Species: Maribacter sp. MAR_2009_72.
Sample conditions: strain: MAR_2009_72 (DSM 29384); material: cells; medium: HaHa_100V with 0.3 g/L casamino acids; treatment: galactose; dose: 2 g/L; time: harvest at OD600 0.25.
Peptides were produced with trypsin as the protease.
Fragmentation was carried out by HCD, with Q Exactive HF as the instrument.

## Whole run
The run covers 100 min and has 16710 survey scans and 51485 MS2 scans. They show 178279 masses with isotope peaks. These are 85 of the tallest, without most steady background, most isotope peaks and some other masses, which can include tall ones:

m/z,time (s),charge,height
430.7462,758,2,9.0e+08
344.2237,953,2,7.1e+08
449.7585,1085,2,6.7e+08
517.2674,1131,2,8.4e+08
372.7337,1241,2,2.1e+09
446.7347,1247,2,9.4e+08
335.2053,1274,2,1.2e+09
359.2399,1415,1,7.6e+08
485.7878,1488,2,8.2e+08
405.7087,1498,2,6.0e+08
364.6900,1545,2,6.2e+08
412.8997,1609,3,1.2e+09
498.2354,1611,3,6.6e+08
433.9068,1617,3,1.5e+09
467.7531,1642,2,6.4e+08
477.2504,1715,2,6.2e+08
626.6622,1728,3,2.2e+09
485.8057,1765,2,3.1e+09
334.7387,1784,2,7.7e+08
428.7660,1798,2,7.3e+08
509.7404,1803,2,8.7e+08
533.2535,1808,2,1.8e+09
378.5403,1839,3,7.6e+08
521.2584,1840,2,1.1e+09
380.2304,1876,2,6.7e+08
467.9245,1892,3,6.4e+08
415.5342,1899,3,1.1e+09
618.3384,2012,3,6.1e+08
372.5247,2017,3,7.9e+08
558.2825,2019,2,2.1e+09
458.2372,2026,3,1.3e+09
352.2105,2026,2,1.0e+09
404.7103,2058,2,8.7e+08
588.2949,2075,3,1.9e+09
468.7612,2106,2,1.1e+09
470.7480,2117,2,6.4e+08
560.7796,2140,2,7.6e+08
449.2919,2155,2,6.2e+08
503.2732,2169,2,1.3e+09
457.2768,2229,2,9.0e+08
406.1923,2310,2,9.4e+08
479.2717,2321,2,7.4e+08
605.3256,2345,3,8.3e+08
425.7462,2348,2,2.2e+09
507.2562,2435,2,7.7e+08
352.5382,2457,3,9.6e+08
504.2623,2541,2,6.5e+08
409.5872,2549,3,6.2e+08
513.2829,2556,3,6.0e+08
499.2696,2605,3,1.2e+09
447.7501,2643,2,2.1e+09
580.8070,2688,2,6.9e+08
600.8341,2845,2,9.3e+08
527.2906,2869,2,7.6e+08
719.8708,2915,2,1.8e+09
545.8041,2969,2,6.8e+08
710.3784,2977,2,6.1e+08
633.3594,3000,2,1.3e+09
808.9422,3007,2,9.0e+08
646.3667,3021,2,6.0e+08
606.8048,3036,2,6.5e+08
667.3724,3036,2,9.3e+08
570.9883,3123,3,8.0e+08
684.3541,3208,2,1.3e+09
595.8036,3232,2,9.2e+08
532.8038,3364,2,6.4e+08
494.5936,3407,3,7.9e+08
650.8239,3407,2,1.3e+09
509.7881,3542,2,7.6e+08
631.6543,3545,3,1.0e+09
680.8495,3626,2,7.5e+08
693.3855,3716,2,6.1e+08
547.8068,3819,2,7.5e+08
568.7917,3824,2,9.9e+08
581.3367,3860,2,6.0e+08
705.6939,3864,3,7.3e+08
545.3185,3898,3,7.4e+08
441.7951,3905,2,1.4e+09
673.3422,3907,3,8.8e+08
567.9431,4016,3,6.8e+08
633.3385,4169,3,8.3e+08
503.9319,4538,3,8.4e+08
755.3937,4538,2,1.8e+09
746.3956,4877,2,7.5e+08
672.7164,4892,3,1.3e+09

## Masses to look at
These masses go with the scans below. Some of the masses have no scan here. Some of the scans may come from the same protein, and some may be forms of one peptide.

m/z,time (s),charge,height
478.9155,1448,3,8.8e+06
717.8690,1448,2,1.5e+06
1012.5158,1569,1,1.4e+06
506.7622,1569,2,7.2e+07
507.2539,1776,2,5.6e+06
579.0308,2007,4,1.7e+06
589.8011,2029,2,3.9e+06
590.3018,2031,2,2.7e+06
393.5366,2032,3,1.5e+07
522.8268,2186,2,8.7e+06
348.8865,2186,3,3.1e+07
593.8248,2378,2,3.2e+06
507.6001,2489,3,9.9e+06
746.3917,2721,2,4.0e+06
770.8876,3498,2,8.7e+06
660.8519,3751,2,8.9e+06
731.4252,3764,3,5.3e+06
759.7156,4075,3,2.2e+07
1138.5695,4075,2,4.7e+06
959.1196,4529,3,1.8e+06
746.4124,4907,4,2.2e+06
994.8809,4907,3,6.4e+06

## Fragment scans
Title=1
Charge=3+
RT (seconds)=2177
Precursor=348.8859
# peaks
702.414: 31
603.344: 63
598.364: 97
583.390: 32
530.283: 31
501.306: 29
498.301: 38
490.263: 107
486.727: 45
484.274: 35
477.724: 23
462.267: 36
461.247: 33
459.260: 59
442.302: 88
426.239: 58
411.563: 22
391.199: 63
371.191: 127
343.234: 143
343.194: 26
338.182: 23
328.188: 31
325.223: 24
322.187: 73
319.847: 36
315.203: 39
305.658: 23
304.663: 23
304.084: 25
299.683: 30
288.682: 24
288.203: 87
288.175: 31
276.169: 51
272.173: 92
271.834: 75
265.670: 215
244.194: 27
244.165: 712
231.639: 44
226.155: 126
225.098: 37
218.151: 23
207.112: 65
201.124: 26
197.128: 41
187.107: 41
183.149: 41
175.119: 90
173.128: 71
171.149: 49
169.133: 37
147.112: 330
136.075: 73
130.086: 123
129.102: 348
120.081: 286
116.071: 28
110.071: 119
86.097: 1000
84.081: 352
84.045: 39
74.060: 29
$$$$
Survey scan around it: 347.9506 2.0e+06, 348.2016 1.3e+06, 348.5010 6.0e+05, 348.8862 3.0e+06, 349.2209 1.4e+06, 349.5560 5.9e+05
First choice: FKDVLVVPK, 99%
Identified fragments:
| m/z | ion |
|---|---|
| 147.112 | y1 |
| 74.060 | y1²⁺ |
| 244.165 | y2 |
| 343.234 | y3 |
| 442.302 | y4 |
| 276.169 | b2 |
| 391.199 | b3 |
| 490.263 | b4 |
| 603.344 | b5 |
| 702.414 | b6 |
| 129.102 | y1-H2O |
| 130.086 | y1-NH3 |
| 226.155 | y2-H2O |
| 325.223 | y3-H2O |
| 343.194 | b6-NH3²⁺ |
| 462.267 | a4 |
| 169.133 | int VP-CO |
| 197.128 | int VP |
| 328.188 | int DVL |
| 84.081 | imm K-NH3 |
| 86.097 | imm L/I |
| 120.081 | imm F |

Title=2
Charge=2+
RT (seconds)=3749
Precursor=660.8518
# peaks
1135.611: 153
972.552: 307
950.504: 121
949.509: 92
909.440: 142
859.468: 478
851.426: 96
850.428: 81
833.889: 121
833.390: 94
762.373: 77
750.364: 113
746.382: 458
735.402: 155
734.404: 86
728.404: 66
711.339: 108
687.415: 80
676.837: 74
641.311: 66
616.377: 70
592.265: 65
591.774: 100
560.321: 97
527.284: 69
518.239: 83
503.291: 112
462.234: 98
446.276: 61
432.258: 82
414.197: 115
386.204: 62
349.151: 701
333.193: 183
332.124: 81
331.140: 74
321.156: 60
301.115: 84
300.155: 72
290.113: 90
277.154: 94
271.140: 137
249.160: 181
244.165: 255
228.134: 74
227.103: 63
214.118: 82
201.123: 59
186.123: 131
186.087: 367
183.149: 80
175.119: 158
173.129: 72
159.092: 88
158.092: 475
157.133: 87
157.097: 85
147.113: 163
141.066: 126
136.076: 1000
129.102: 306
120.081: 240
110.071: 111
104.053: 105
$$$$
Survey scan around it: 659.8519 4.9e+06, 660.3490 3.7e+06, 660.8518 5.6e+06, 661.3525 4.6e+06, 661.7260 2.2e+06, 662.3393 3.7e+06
First choice: NAYLLGENLWK, 99%
Identified fragments:
| m/z | ion |
|---|---|
| 147.113 | y1 |
| 333.193 | y2 |
| 446.276 | y3 |
| 560.321 | y4 |
| 746.382 | y6 |
| 859.468 | y7 |
| 972.552 | y8 |
| 1135.611 | y9 |
| 186.087 | b2 |
| 349.151 | b3 |
| 462.234 | b4 |
| 129.102 | y1-H2O |
| 331.140 | b3-H2O |
| 332.124 | b3-NH3 |
| 158.092 | a2 |
| 321.156 | a3 |
| 228.134 | int NL |
| 249.160 | int YL-CO |
| 277.154 | int YL |
| 300.155 | int LGE |
| 301.115 | int GEN |
| 414.197 | int LGEN |
| 136.076 | imm Y |
| 159.092 | imm W |

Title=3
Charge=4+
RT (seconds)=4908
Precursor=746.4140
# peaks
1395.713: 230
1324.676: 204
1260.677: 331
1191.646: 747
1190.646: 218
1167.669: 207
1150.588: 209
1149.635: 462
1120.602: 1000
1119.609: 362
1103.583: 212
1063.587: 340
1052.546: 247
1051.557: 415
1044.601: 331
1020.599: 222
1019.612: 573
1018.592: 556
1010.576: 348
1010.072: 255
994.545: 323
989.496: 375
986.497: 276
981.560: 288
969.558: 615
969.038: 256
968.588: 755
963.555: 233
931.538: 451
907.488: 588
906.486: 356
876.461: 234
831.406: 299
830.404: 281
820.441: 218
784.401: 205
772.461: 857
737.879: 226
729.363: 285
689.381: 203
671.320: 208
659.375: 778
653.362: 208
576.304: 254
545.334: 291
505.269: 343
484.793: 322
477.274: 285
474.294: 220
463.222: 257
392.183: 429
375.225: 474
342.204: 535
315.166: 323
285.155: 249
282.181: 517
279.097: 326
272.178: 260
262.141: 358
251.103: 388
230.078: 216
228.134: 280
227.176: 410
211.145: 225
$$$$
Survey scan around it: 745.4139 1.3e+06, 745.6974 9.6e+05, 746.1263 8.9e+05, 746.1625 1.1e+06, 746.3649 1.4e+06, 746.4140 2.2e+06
First choice: LIDYIASWGPLILGHAYEPVINAVIDK selected as M+2, 99%
Identified fragments:
| m/z | ion |
|---|---|
| 262.141 | y2 |
| 375.225 | y3 |
| 474.294 | y4 |
| 545.334 | y5 |
| 659.375 | y6 |
| 772.461 | y7 |
| 968.588 | y9 |
| 484.793 | y9²⁺ |
| 1260.677 | y11 |
| 981.560 | y18²⁺ |
| 1010.072 | y19²⁺ |
| 227.176 | b2 |
| 342.204 | b3 |
| 505.269 | b4 |
| 477.274 | a4 |
| 285.155 | int NAV |
| 392.183 | int IDY |
| 463.222 | int DYIA |
| 1010.576 | y19²⁺ iso1 |

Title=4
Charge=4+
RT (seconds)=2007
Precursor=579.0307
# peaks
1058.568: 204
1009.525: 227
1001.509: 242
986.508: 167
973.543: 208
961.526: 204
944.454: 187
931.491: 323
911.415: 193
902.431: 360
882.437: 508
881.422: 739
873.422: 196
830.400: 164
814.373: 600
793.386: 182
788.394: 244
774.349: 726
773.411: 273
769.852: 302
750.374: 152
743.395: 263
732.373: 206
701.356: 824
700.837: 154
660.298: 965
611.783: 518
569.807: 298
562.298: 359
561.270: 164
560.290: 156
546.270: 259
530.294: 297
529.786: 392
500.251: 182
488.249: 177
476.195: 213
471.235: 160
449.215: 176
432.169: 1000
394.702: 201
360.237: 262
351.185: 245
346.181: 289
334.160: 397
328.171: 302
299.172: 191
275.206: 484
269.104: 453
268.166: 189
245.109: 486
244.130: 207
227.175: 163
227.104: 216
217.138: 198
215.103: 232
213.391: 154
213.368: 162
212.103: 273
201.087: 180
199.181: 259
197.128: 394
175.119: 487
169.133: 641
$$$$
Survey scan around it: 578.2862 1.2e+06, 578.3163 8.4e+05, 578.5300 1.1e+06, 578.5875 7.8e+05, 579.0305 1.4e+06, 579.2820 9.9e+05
First choice: KDLMGDPGPNEGVVNSPEDGRK selected as M+2, 90%
Identified fragments:
| m/z | ion |
|---|---|
| 360.237 | y3 |
| 701.356 | y6 |
| 351.185 | y6²⁺ |
| 788.394 | y7 |
| 394.702 | y7²⁺ |
| 902.431 | y8 |
| 1001.509 | y9 |
| 700.837 | y13²⁺ |
| 244.130 | b2 |
| 488.249 | b4 |
| 660.298 | b6 |
| 814.373 | b8 |
| 911.415 | b9 |
| 227.104 | b2-NH3 |
| 471.235 | b4-NH3 |

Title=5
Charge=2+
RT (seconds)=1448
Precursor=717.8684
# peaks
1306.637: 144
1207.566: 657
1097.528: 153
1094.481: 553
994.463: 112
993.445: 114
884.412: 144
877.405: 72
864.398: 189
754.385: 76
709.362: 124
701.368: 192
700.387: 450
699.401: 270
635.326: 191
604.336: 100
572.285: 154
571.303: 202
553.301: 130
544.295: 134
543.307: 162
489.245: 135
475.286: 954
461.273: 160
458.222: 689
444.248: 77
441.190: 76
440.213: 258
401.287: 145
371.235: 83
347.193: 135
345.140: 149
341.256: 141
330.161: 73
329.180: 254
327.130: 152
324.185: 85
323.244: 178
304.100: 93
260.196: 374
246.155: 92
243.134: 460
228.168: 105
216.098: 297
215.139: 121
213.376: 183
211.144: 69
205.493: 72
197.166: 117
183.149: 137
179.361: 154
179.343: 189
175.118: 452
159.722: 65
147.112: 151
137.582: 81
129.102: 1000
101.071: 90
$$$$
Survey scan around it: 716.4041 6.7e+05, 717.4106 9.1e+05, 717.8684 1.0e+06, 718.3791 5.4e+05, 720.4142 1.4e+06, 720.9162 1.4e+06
First choice: KVITENDNQFAR, 99%
Identified fragments:
| m/z | ion |
|---|---|
| 175.118 | y1 |
| 246.155 | y2 |
| 635.326 | y5 |
| 864.398 | y7 |
| 993.445 | y8 |
| 1094.481 | y9 |
| 1207.566 | y10 |
| 1306.637 | y11 |
| 228.168 | b2 |
| 341.256 | b3 |
| 211.144 | b2-NH3 |
| 323.244 | b3-H2O |
| 709.362 | precursor-NH3²⁺ |
| 327.130 | int TEN-H2O |
| 345.140 | int TEN |
| 458.222 | int ITEN |
| 101.071 | imm Q |

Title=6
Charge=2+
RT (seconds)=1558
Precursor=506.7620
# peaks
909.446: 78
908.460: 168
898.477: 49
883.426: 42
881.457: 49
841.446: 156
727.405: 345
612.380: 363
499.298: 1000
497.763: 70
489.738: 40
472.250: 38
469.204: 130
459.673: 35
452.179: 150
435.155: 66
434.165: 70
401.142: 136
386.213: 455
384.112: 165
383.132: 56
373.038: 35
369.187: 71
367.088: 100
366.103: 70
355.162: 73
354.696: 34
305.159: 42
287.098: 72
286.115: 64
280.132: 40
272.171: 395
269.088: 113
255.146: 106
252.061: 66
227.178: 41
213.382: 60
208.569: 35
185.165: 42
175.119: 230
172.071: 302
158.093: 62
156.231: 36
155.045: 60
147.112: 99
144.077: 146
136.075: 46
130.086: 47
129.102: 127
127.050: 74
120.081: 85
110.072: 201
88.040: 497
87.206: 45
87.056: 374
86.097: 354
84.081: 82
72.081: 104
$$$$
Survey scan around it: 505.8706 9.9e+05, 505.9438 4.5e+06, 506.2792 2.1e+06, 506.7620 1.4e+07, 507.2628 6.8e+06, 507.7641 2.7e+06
First choice: NGNDIINPR, 99%
From: TonB-linked outer membrane protein, SusC/RagA family (SAMN05192545_2671, A0ABY0UQZ6, Maribacter dokdonensis)
Identified fragments:
| m/z | ion |
|---|---|
| 175.119 | y1 |
| 272.171 | y2 |
| 386.213 | y3 |
| 499.298 | y4 |
| 612.380 | y5 |
| 727.405 | y6 |
| 841.446 | y7 |
| 898.477 | y8 |
| 172.071 | b2 |
| 286.115 | b3 |
| 401.142 | b4 |
| 158.093 | y1-NH3 |
| 255.146 | y2-NH3 |
| 369.187 | y3-NH3 |
| 881.457 | y8-NH3 |
| 155.045 | b2-NH3 |
| 269.088 | b3-NH3 |
| 383.132 | b4-H2O |
| 384.112 | b4-NH3 |
| 87.056 | a1 |
| 144.077 | a2 |
| 287.098 | int GND |
| 86.097 | imm L/I |
| 88.040 | imm D |

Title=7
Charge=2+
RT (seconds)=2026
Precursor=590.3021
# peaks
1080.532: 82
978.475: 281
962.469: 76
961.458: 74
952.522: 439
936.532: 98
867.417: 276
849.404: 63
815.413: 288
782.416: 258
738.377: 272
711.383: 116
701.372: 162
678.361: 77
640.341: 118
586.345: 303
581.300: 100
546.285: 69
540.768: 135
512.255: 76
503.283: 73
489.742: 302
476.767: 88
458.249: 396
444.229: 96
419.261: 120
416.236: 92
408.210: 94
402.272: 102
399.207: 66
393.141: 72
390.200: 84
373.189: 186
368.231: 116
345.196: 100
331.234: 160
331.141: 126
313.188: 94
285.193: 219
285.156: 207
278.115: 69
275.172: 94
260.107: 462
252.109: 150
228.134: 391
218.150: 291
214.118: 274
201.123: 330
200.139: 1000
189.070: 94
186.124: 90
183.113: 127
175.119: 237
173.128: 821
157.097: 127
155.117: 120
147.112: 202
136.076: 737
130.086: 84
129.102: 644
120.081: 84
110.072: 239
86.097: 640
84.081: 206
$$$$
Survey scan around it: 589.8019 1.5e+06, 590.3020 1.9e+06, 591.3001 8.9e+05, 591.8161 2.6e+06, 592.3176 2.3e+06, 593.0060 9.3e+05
First choice: SLYNDKPWR selected as M+1, 99%
From: DUF1569 domain-containing protein (SAMN05192545_2685, A0ABY0URC7, Maribacter dokdonensis)
Identified fragments:
| m/z | ion |
|---|---|
| 175.119 | y1 |
| 458.249 | y3 |
| 586.345 | y4 |
| 701.372 | y5 |
| 815.413 | y6 |
| 408.210 | y6²⁺ |
| 978.475 | y7 |
| 489.742 | y7²⁺ |
| 546.285 | y8²⁺ |
| 201.123 | b2 |
| 399.207 | y6-H2O²⁺ |
| 961.458 | y7-NH3 |
| 183.113 | b2-H2O |
| 173.128 | a2 |
| 393.141 | int YND |
| 84.081 | imm K-NH3 |
| 86.097 | imm L/I |
| 136.076 | imm Y |
| 962.469 | y7-NH3 iso1 |

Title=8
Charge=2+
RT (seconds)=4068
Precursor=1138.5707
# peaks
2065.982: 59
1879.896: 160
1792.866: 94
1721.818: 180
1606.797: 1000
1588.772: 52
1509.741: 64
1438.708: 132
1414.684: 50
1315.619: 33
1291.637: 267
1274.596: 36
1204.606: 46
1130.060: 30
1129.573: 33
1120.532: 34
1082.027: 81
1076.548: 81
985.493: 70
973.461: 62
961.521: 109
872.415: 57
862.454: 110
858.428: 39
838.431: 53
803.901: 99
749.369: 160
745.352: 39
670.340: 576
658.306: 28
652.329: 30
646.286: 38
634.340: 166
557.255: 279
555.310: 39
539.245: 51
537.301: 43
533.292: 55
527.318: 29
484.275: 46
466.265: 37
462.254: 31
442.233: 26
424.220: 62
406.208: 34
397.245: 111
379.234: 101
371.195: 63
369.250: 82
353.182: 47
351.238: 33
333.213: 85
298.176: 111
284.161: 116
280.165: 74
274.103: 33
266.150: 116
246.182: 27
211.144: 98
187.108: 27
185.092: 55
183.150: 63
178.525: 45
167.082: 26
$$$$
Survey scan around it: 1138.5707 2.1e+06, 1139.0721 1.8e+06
First choice: IPSVSADPAFSQDVIDTAESVK, 99%
Identified fragments:
| m/z | ion |
|---|---|
| 246.182 | y2 |
| 333.213 | y3 |
| 462.254 | y4 |
| 533.292 | y5 |
| 634.340 | y6 |
| 749.369 | y7 |
| 862.454 | y8 |
| 961.521 | y9 |
| 1076.548 | y10 |
| 1204.606 | y11 |
| 1291.637 | y12 |
| 1438.708 | y13 |
| 1509.741 | y14 |
| 1606.797 | y15 |
| 803.901 | y15²⁺ |
| 1721.818 | y16 |
| 1792.866 | y17 |
| 1879.896 | y18 |
| 2065.982 | y20 |
| 1082.027 | y21²⁺ |
| 211.144 | b2 |
| 298.176 | b3 |
| 397.245 | b4 |
| 484.275 | b5 |
| 555.310 | b6 |
| 670.340 | b7 |
| 838.431 | b9 |
| 985.493 | b10 |
| 1315.619 | b13 |
| 1414.684 | b14 |
| 1588.772 | y15-H2O |
| 280.165 | b3-H2O |
| 379.234 | b4-H2O |
| 466.265 | b5-H2O |
| 537.301 | b6-H2O |
| 652.329 | b7-H2O |
| 183.150 | a2 |
| 369.250 | a4 |
| 527.318 | a6 |
| 1129.573 | precursor-H2O²⁺ |
| 1130.060 | precursor-NH3²⁺ |
| 167.082 | int PS-H2O |
| 185.092 | int PS |
| 187.108 | int SV |
| 266.150 | int PSV-H2O |
| 274.103 | int SAD |
| 284.161 | int PSV |
| 371.195 | int PSVS |
| 442.233 | int PSVSA |
| 557.255 | int PSVSAD |
| 646.286 | int PAFSQD |

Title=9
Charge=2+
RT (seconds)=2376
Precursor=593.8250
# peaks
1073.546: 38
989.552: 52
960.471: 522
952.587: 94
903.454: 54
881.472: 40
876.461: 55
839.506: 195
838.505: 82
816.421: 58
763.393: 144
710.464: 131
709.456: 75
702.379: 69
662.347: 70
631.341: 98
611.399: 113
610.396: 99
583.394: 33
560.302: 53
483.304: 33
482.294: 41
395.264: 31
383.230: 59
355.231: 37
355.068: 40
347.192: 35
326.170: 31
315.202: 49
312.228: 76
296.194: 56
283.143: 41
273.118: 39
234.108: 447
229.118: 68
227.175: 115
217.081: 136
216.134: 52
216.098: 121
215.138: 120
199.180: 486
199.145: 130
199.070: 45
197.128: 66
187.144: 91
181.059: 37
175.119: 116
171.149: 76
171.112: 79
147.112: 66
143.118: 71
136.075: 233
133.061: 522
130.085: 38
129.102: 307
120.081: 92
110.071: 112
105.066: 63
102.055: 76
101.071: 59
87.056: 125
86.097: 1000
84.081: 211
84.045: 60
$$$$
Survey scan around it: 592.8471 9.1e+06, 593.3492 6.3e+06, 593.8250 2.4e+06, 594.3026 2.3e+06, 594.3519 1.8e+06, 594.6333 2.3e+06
First choice: IIGSNAAEE[Methyl]LR, 45%; IIGSNAAE[Methyl]ELR, 45%
Too few site-determining ions to place the modification firmly.
Identified fragments (first sequence):
| m/z | ion |
|---|---|
| 175.119 | y1 |
| 560.302 | y4 |
| 631.341 | y5 |
| 702.379 | y6 |
| 816.421 | y7 |
| 903.454 | y8 |
| 960.471 | y9 |
| 227.175 | b2 |
| 199.180 | a2 |
| 273.118 | int SNA |
| 84.045 | imm E-H2O |
| 86.097 | imm L/I |
| 87.056 | imm N |
| 102.055 | imm E |

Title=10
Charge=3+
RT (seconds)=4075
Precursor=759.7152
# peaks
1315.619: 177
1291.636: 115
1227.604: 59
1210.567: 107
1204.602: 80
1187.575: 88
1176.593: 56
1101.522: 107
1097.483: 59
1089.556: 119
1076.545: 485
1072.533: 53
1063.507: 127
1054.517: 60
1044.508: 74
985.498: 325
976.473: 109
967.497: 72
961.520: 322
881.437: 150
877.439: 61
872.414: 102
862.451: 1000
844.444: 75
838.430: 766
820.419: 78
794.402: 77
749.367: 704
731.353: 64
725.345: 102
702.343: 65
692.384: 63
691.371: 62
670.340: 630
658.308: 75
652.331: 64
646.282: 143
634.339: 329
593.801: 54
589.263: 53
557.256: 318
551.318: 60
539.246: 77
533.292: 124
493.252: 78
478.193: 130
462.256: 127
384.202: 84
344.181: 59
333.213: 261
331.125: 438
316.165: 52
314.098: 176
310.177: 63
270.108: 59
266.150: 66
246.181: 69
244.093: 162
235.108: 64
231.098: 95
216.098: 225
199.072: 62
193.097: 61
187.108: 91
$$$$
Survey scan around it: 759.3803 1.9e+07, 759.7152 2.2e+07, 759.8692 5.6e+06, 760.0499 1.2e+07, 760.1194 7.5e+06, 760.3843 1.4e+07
First choice: IPSVSADPAFSQDVIDTAESVK selected as M+1, 98%
Identified fragments:
| m/z | ion |
|---|---|
| 246.181 | y2 |
| 333.213 | y3 |
| 462.256 | y4 |
| 533.292 | y5 |
| 634.339 | y6 |
| 749.367 | y7 |
| 862.451 | y8 |
| 961.520 | y9 |
| 1076.545 | y10 |
| 1204.602 | y11 |
| 1291.636 | y12 |
| 670.340 | b7 |
| 838.430 | b9 |
| 985.498 | b10 |
| 1072.533 | b11 |
| 1315.619 | b13 |
| 731.353 | y7-H2O |
| 844.444 | y8-H2O |
| 1187.575 | y11-NH3 |
| 593.801 | y11-H2O²⁺ |
| 652.331 | b7-H2O |
| 820.419 | b9-H2O |
| 1054.517 | b11-H2O |
| 187.108 | int SV |
| 216.098 | int SQ |
| 235.108 | int FS |
| 244.093 | int QD |
| 316.165 | int PAF |
| 331.125 | int SQD |
| 478.193 | int FSQD |
| 557.256 | int PSVSAD |
| 646.282 | int PAFSQD |

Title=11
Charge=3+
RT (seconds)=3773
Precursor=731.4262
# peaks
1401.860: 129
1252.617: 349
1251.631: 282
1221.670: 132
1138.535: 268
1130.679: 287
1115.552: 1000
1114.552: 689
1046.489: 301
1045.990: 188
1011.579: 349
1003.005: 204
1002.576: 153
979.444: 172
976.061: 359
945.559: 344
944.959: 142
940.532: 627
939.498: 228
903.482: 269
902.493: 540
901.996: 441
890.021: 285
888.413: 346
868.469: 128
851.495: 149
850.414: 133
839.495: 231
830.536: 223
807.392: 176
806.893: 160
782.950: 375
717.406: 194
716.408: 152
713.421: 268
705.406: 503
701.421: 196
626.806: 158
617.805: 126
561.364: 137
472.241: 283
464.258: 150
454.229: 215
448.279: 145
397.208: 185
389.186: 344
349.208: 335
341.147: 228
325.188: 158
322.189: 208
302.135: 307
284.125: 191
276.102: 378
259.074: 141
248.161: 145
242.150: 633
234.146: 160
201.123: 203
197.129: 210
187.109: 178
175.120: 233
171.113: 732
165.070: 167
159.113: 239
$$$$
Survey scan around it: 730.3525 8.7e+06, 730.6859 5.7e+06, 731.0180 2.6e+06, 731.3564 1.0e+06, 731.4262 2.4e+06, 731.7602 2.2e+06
First choice: GLAATTLYGTLGKN[Deamidated]GVILVTTK, 99%
Identified fragments:
| m/z | ion |
|---|---|
| 248.161 | y2 |
| 349.208 | y3 |
| 448.279 | y4 |
| 561.364 | y5 |
| 830.536 | y8 |
| 945.559 | y9 |
| 1130.679 | y11 |
| 701.421 | y14²⁺ |
| 782.950 | y15²⁺ |
| 839.495 | y16²⁺ |
| 890.021 | y17²⁺ |
| 940.532 | y18²⁺ |
| 976.061 | y19²⁺ |
| 1011.579 | y20²⁺ |
| 171.113 | b2 |
| 242.150 | b3 |
| 1002.576 | y20-H2O²⁺ |

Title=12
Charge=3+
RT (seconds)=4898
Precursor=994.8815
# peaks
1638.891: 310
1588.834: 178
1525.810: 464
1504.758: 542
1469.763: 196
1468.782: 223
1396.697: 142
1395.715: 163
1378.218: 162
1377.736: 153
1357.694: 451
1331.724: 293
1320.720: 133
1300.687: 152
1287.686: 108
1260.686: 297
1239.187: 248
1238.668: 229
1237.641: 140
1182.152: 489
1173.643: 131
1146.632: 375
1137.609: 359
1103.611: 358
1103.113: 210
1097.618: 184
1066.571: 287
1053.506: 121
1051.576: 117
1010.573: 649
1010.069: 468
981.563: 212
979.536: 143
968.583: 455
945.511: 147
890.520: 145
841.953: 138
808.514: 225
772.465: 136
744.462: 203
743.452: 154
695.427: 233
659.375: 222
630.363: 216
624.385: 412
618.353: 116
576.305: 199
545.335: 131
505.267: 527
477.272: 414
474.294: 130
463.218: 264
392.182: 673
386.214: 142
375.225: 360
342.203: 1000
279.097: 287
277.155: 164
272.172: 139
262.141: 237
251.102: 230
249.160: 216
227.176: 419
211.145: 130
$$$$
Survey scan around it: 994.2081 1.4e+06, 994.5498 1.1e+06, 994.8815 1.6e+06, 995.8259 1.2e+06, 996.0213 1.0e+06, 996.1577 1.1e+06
First choice: LIDYIASWGPLILGHAYEPVINAVIDK selected as M+2, 99%
Identified fragments:
| m/z | ion |
|---|---|
| 262.141 | y2 |
| 375.225 | y3 |
| 474.294 | y4 |
| 545.335 | y5 |
| 659.375 | y6 |
| 772.465 | y7 |
| 968.583 | y9 |
| 1097.618 | y10 |
| 1260.686 | y11 |
| 1331.724 | y12 |
| 1468.782 | y13 |
| 1525.810 | y14 |
| 1638.891 | y15 |
| 981.563 | y18²⁺ |
| 1010.069 | y19²⁺ |
| 1103.113 | y20²⁺ |
| 1146.632 | y21²⁺ |
| 1182.152 | y22²⁺ |
| 1377.736 | y25²⁺ |
| 227.176 | b2 |
| 342.203 | b3 |
| 505.267 | b4 |
| 618.353 | b5 |
| 1137.609 | y21-H2O²⁺ |
| 1173.643 | y22-NH3²⁺ |
| 477.272 | a4 |
| 211.145 | int PL |
| 249.160 | int YI-CO |
| 251.102 | int DY-CO |
| 277.155 | int YI |
| 279.097 | int DY |
| 392.182 | int IDY |
| 463.218 | int DYIA |
| 1010.573 | y19²⁺ iso1 |
| 1103.611 | y20²⁺ iso1 |

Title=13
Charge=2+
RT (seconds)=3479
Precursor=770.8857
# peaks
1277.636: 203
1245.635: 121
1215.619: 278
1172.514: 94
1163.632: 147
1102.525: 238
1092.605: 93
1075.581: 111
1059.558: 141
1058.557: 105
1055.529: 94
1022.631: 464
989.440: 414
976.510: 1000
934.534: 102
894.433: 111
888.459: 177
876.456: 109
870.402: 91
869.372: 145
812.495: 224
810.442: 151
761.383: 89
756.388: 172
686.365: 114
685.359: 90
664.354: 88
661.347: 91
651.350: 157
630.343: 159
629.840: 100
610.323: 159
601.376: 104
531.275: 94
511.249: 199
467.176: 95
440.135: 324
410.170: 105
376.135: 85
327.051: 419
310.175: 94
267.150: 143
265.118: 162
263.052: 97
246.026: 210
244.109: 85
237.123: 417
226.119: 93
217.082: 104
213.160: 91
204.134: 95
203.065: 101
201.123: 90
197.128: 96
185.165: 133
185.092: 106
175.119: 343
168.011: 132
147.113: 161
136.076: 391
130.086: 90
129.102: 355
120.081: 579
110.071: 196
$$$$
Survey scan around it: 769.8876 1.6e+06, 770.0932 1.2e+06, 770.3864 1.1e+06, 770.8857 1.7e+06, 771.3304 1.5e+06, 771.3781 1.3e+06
First choice: LVGVDYGEGFTVER, 60%; something unlisted, 40%
Identified fragments:
| m/z | ion |
|---|---|
| 175.119 | y1 |
| 651.350 | y5 |
| 894.433 | y8 |
| 1172.514 | y10 |
| 213.160 | b2 |
| 185.165 | a2 |
| 120.081 | imm F |
| 136.076 | imm Y |
Probably mixed in: TYSDVPLDVYVDR/2 at m/z 771.38, with b2 265.118, b4 467.176, y8 976.510, y9 1075.581, y11 1277.636

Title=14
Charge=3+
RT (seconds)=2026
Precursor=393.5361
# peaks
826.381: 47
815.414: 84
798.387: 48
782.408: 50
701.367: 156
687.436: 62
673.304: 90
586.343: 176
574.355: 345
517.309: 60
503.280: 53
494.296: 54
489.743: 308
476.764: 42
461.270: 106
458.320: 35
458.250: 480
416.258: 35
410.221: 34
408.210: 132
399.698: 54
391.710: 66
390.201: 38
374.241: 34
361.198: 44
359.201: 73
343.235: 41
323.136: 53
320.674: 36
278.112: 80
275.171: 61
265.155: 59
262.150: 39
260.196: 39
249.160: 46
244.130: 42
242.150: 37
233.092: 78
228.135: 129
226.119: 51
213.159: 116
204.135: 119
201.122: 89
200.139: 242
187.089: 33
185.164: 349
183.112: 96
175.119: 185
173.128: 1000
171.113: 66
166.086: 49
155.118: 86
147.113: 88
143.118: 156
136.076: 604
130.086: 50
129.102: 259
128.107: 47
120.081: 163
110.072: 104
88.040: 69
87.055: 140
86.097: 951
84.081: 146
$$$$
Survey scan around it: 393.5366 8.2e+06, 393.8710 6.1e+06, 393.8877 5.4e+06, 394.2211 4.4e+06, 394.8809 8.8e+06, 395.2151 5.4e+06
First choice: SLYNDKPWR, 99%
From: DUF1569 domain-containing protein (SAMN05192545_2685, A0ABY0URC7, Maribacter dokdonensis)
Identified fragments:
| m/z | ion |
|---|---|
| 175.119 | y1 |
| 361.198 | y2 |
| 458.250 | y3 |
| 586.343 | y4 |
| 701.367 | y5 |
| 815.414 | y6 |
| 408.210 | y6²⁺ |
| 489.743 | y7²⁺ |
| 201.122 | b2 |
| 798.387 | y6-NH3 |
| 399.698 | y6-NH3²⁺ |
| 183.112 | b2-H2O |
| 173.128 | a2 |
| 244.130 | int DK |
| 278.112 | int YN |
| 84.081 | imm K-NH3 |
| 86.097 | imm L/I |
| 87.055 | imm N |
| 88.040 | imm D |
| 136.076 | imm Y |

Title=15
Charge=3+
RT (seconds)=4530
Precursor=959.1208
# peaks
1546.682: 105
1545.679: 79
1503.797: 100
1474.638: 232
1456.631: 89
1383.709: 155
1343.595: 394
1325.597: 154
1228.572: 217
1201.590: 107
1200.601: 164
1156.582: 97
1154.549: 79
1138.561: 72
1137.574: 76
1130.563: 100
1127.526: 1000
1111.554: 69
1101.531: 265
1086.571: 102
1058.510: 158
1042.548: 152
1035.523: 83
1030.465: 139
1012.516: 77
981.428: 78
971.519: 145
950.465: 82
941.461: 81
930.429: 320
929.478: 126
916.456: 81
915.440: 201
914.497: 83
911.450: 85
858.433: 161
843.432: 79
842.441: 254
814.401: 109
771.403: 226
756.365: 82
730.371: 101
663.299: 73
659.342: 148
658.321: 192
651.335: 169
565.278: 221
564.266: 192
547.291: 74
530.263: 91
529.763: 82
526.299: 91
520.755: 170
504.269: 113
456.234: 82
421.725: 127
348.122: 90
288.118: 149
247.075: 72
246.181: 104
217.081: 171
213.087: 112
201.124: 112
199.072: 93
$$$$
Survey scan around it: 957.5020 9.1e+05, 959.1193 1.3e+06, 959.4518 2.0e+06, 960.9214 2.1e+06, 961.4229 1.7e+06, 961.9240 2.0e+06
First choice: LSPPTYAQIASEAAMDTPDTYFEEVK selected as M+1, 99%
Identified fragments:
| m/z | ion |
|---|---|
| 246.181 | y2 |
| 504.269 | y4 |
| 651.335 | y5 |
| 814.401 | y6 |
| 915.440 | y7 |
| 1030.465 | y8 |
| 1127.526 | y9 |
| 564.266 | y9²⁺ |
| 1228.572 | y10 |
| 1343.595 | y11 |
| 1474.638 | y12 |
| 1545.679 | y13 |
| 201.124 | b2 |
| 659.342 | b6 |
| 730.371 | b7 |
| 858.433 | b8 |
| 971.519 | b9 |
| 1042.548 | b10 |
| 1325.597 | y11-H2O |
| 663.299 | y11-H2O²⁺ |
| 1456.631 | y12-H2O |
| 199.072 | int SE-H2O |
| 213.087 | int PD |
| 217.081 | int SE |
| 247.075 | int MD |
| 288.118 | int ASE |
| 348.122 | int MDT |
| 530.263 | int PPTYA |
| 658.321 | int PPTYAQ |
| 1546.682 | y13 iso1 |

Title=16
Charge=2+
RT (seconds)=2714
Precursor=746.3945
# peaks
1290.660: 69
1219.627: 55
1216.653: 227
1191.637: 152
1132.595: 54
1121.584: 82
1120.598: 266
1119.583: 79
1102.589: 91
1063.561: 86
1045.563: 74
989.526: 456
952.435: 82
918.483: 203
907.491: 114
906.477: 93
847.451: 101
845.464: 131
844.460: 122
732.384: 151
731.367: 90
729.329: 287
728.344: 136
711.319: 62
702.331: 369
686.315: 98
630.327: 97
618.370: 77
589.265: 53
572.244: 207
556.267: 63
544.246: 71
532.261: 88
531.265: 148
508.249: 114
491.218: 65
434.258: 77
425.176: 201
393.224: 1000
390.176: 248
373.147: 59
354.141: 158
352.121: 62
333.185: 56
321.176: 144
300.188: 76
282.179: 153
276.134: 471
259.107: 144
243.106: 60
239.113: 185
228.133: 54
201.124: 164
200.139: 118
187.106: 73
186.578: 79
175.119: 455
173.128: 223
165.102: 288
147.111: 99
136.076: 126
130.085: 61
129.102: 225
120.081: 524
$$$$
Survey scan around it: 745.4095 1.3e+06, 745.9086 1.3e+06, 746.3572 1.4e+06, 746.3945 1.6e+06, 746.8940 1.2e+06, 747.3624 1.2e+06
First choice: FQNIAANDALISSK, 99%
From: DUF4177 domain-containing protein (SAMN05192540_0380, A0A1H4JHN7, Maribacter dokdonensis)
Identified fragments:
| m/z | ion |
|---|---|
| 147.111 | y1 |
| 321.176 | y3 |
| 434.258 | y4 |
| 618.370 | y6 |
| 847.451 | y8 |
| 918.483 | y9 |
| 989.526 | y10 |
| 1102.589 | y11 |
| 1216.653 | y12 |
| 276.134 | b2 |
| 390.176 | b3 |
| 129.102 | y1-H2O |
| 130.085 | y1-NH3 |
| 259.107 | b2-NH3 |
| 373.147 | b3-NH3 |
| 120.081 | imm F |

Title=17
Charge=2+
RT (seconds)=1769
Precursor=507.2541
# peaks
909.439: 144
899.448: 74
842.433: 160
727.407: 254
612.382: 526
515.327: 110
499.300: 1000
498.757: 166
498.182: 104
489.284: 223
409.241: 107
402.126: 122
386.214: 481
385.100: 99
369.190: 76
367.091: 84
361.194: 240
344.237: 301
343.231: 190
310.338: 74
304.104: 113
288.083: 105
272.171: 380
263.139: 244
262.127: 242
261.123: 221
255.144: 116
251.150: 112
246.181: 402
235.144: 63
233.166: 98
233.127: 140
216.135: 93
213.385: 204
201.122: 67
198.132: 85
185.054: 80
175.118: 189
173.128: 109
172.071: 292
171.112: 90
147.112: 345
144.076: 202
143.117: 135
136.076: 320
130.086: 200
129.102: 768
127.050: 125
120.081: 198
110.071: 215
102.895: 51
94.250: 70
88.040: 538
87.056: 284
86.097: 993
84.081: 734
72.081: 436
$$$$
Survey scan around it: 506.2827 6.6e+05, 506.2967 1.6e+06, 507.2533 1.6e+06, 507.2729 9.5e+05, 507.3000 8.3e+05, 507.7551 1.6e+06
Against scan 6, the neutral mass is about 0.98 Da heavier. The peaks in common include scan 6's b2, y1, y2, y3, y4, y5 and y6. Shifted by that mass: that scan's b4 to 402.126, y7 to 842.433, y8 to 899.448.
First choice: NGN[Deamidated]DIINPR, 99%
From: TonB-linked outer membrane protein, SusC/RagA family (SAMN05192545_2671, A0ABY0UQZ6, Maribacter dokdonensis)
Identified fragments:
| m/z | ion |
|---|---|
| 175.118 | y1 |
| 272.171 | y2 |
| 386.214 | y3 |
| 499.300 | y4 |
| 612.382 | y5 |
| 727.407 | y6 |
| 842.433 | y7 |
| 899.448 | y8 |
| 172.071 | b2 |
| 402.126 | b4 |
| 255.144 | y2-NH3 |
| 369.190 | y3-NH3 |
| 385.100 | b4-NH3 |
| 498.182 | b5-NH3 |
| 87.056 | a1 |
| 144.076 | a2 |
| 288.083 | int GN[Deamidated]D |
| 86.097 | imm L/I |
| 88.040 | imm D |

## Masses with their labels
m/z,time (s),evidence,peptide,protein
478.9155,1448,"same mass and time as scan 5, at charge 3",KVITENDNQFAR,-
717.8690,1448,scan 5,KVITENDNQFAR,-
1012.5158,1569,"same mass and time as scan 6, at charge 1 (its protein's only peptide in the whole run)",NGNDIINPR,"TonB-linked outer membrane protein, SusC/RagA family (A0ABY0UQZ6) (rests on one peptide)"
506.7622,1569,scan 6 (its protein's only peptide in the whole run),NGNDIINPR,"TonB-linked outer membrane protein, SusC/RagA family (A0ABY0UQZ6) (rests on one peptide)"
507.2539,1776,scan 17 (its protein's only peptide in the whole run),NGN[Deamidated]DIINPR,"TonB-linked outer membrane protein, SusC/RagA family (A0ABY0UQZ6) (rests on one peptide)"
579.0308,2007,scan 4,KDLMGDPGPNEGVVNSPEDGRK selected as M+2,-
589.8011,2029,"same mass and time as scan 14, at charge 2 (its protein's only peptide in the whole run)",SLYNDKPWR,DUF1569 domain-containing protein (A0ABY0URC7) (rests on one peptide)
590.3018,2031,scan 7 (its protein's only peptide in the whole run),SLYNDKPWR selected as M+1,DUF1569 domain-containing protein (A0ABY0URC7) (rests on one peptide)
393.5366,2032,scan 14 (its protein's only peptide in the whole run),SLYNDKPWR,DUF1569 domain-containing protein (A0ABY0URC7) (rests on one peptide)
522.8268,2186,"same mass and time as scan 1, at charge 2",FKDVLVVPK,-
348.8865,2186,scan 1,FKDVLVVPK,-
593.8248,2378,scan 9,IIGSNAAEE[Methyl]LR (site uncertain),-
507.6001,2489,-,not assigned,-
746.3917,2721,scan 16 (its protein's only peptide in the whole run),FQNIAANDALISSK,DUF4177 domain-containing protein (A0A1H4JHN7) (rests on one peptide)
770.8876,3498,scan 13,LVGVDYGEGFTVER (uncertain),-
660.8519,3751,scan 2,NAYLLGENLWK,-
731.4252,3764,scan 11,GLAATTLYGTLGKN[Deamidated]GVILVTTK,-
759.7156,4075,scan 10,IPSVSADPAFSQDVIDTAESVK selected as M+1,-
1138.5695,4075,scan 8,IPSVSADPAFSQDVIDTAESVK,-
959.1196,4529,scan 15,LSPPTYAQIASEAAMDTPDTYFEEVK selected as M+1,-
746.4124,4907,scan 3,LIDYIASWGPLILGHAYEPVINAVIDK selected as M+2,-
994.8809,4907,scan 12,LIDYIASWGPLILGHAYEPVINAVIDK selected as M+2,-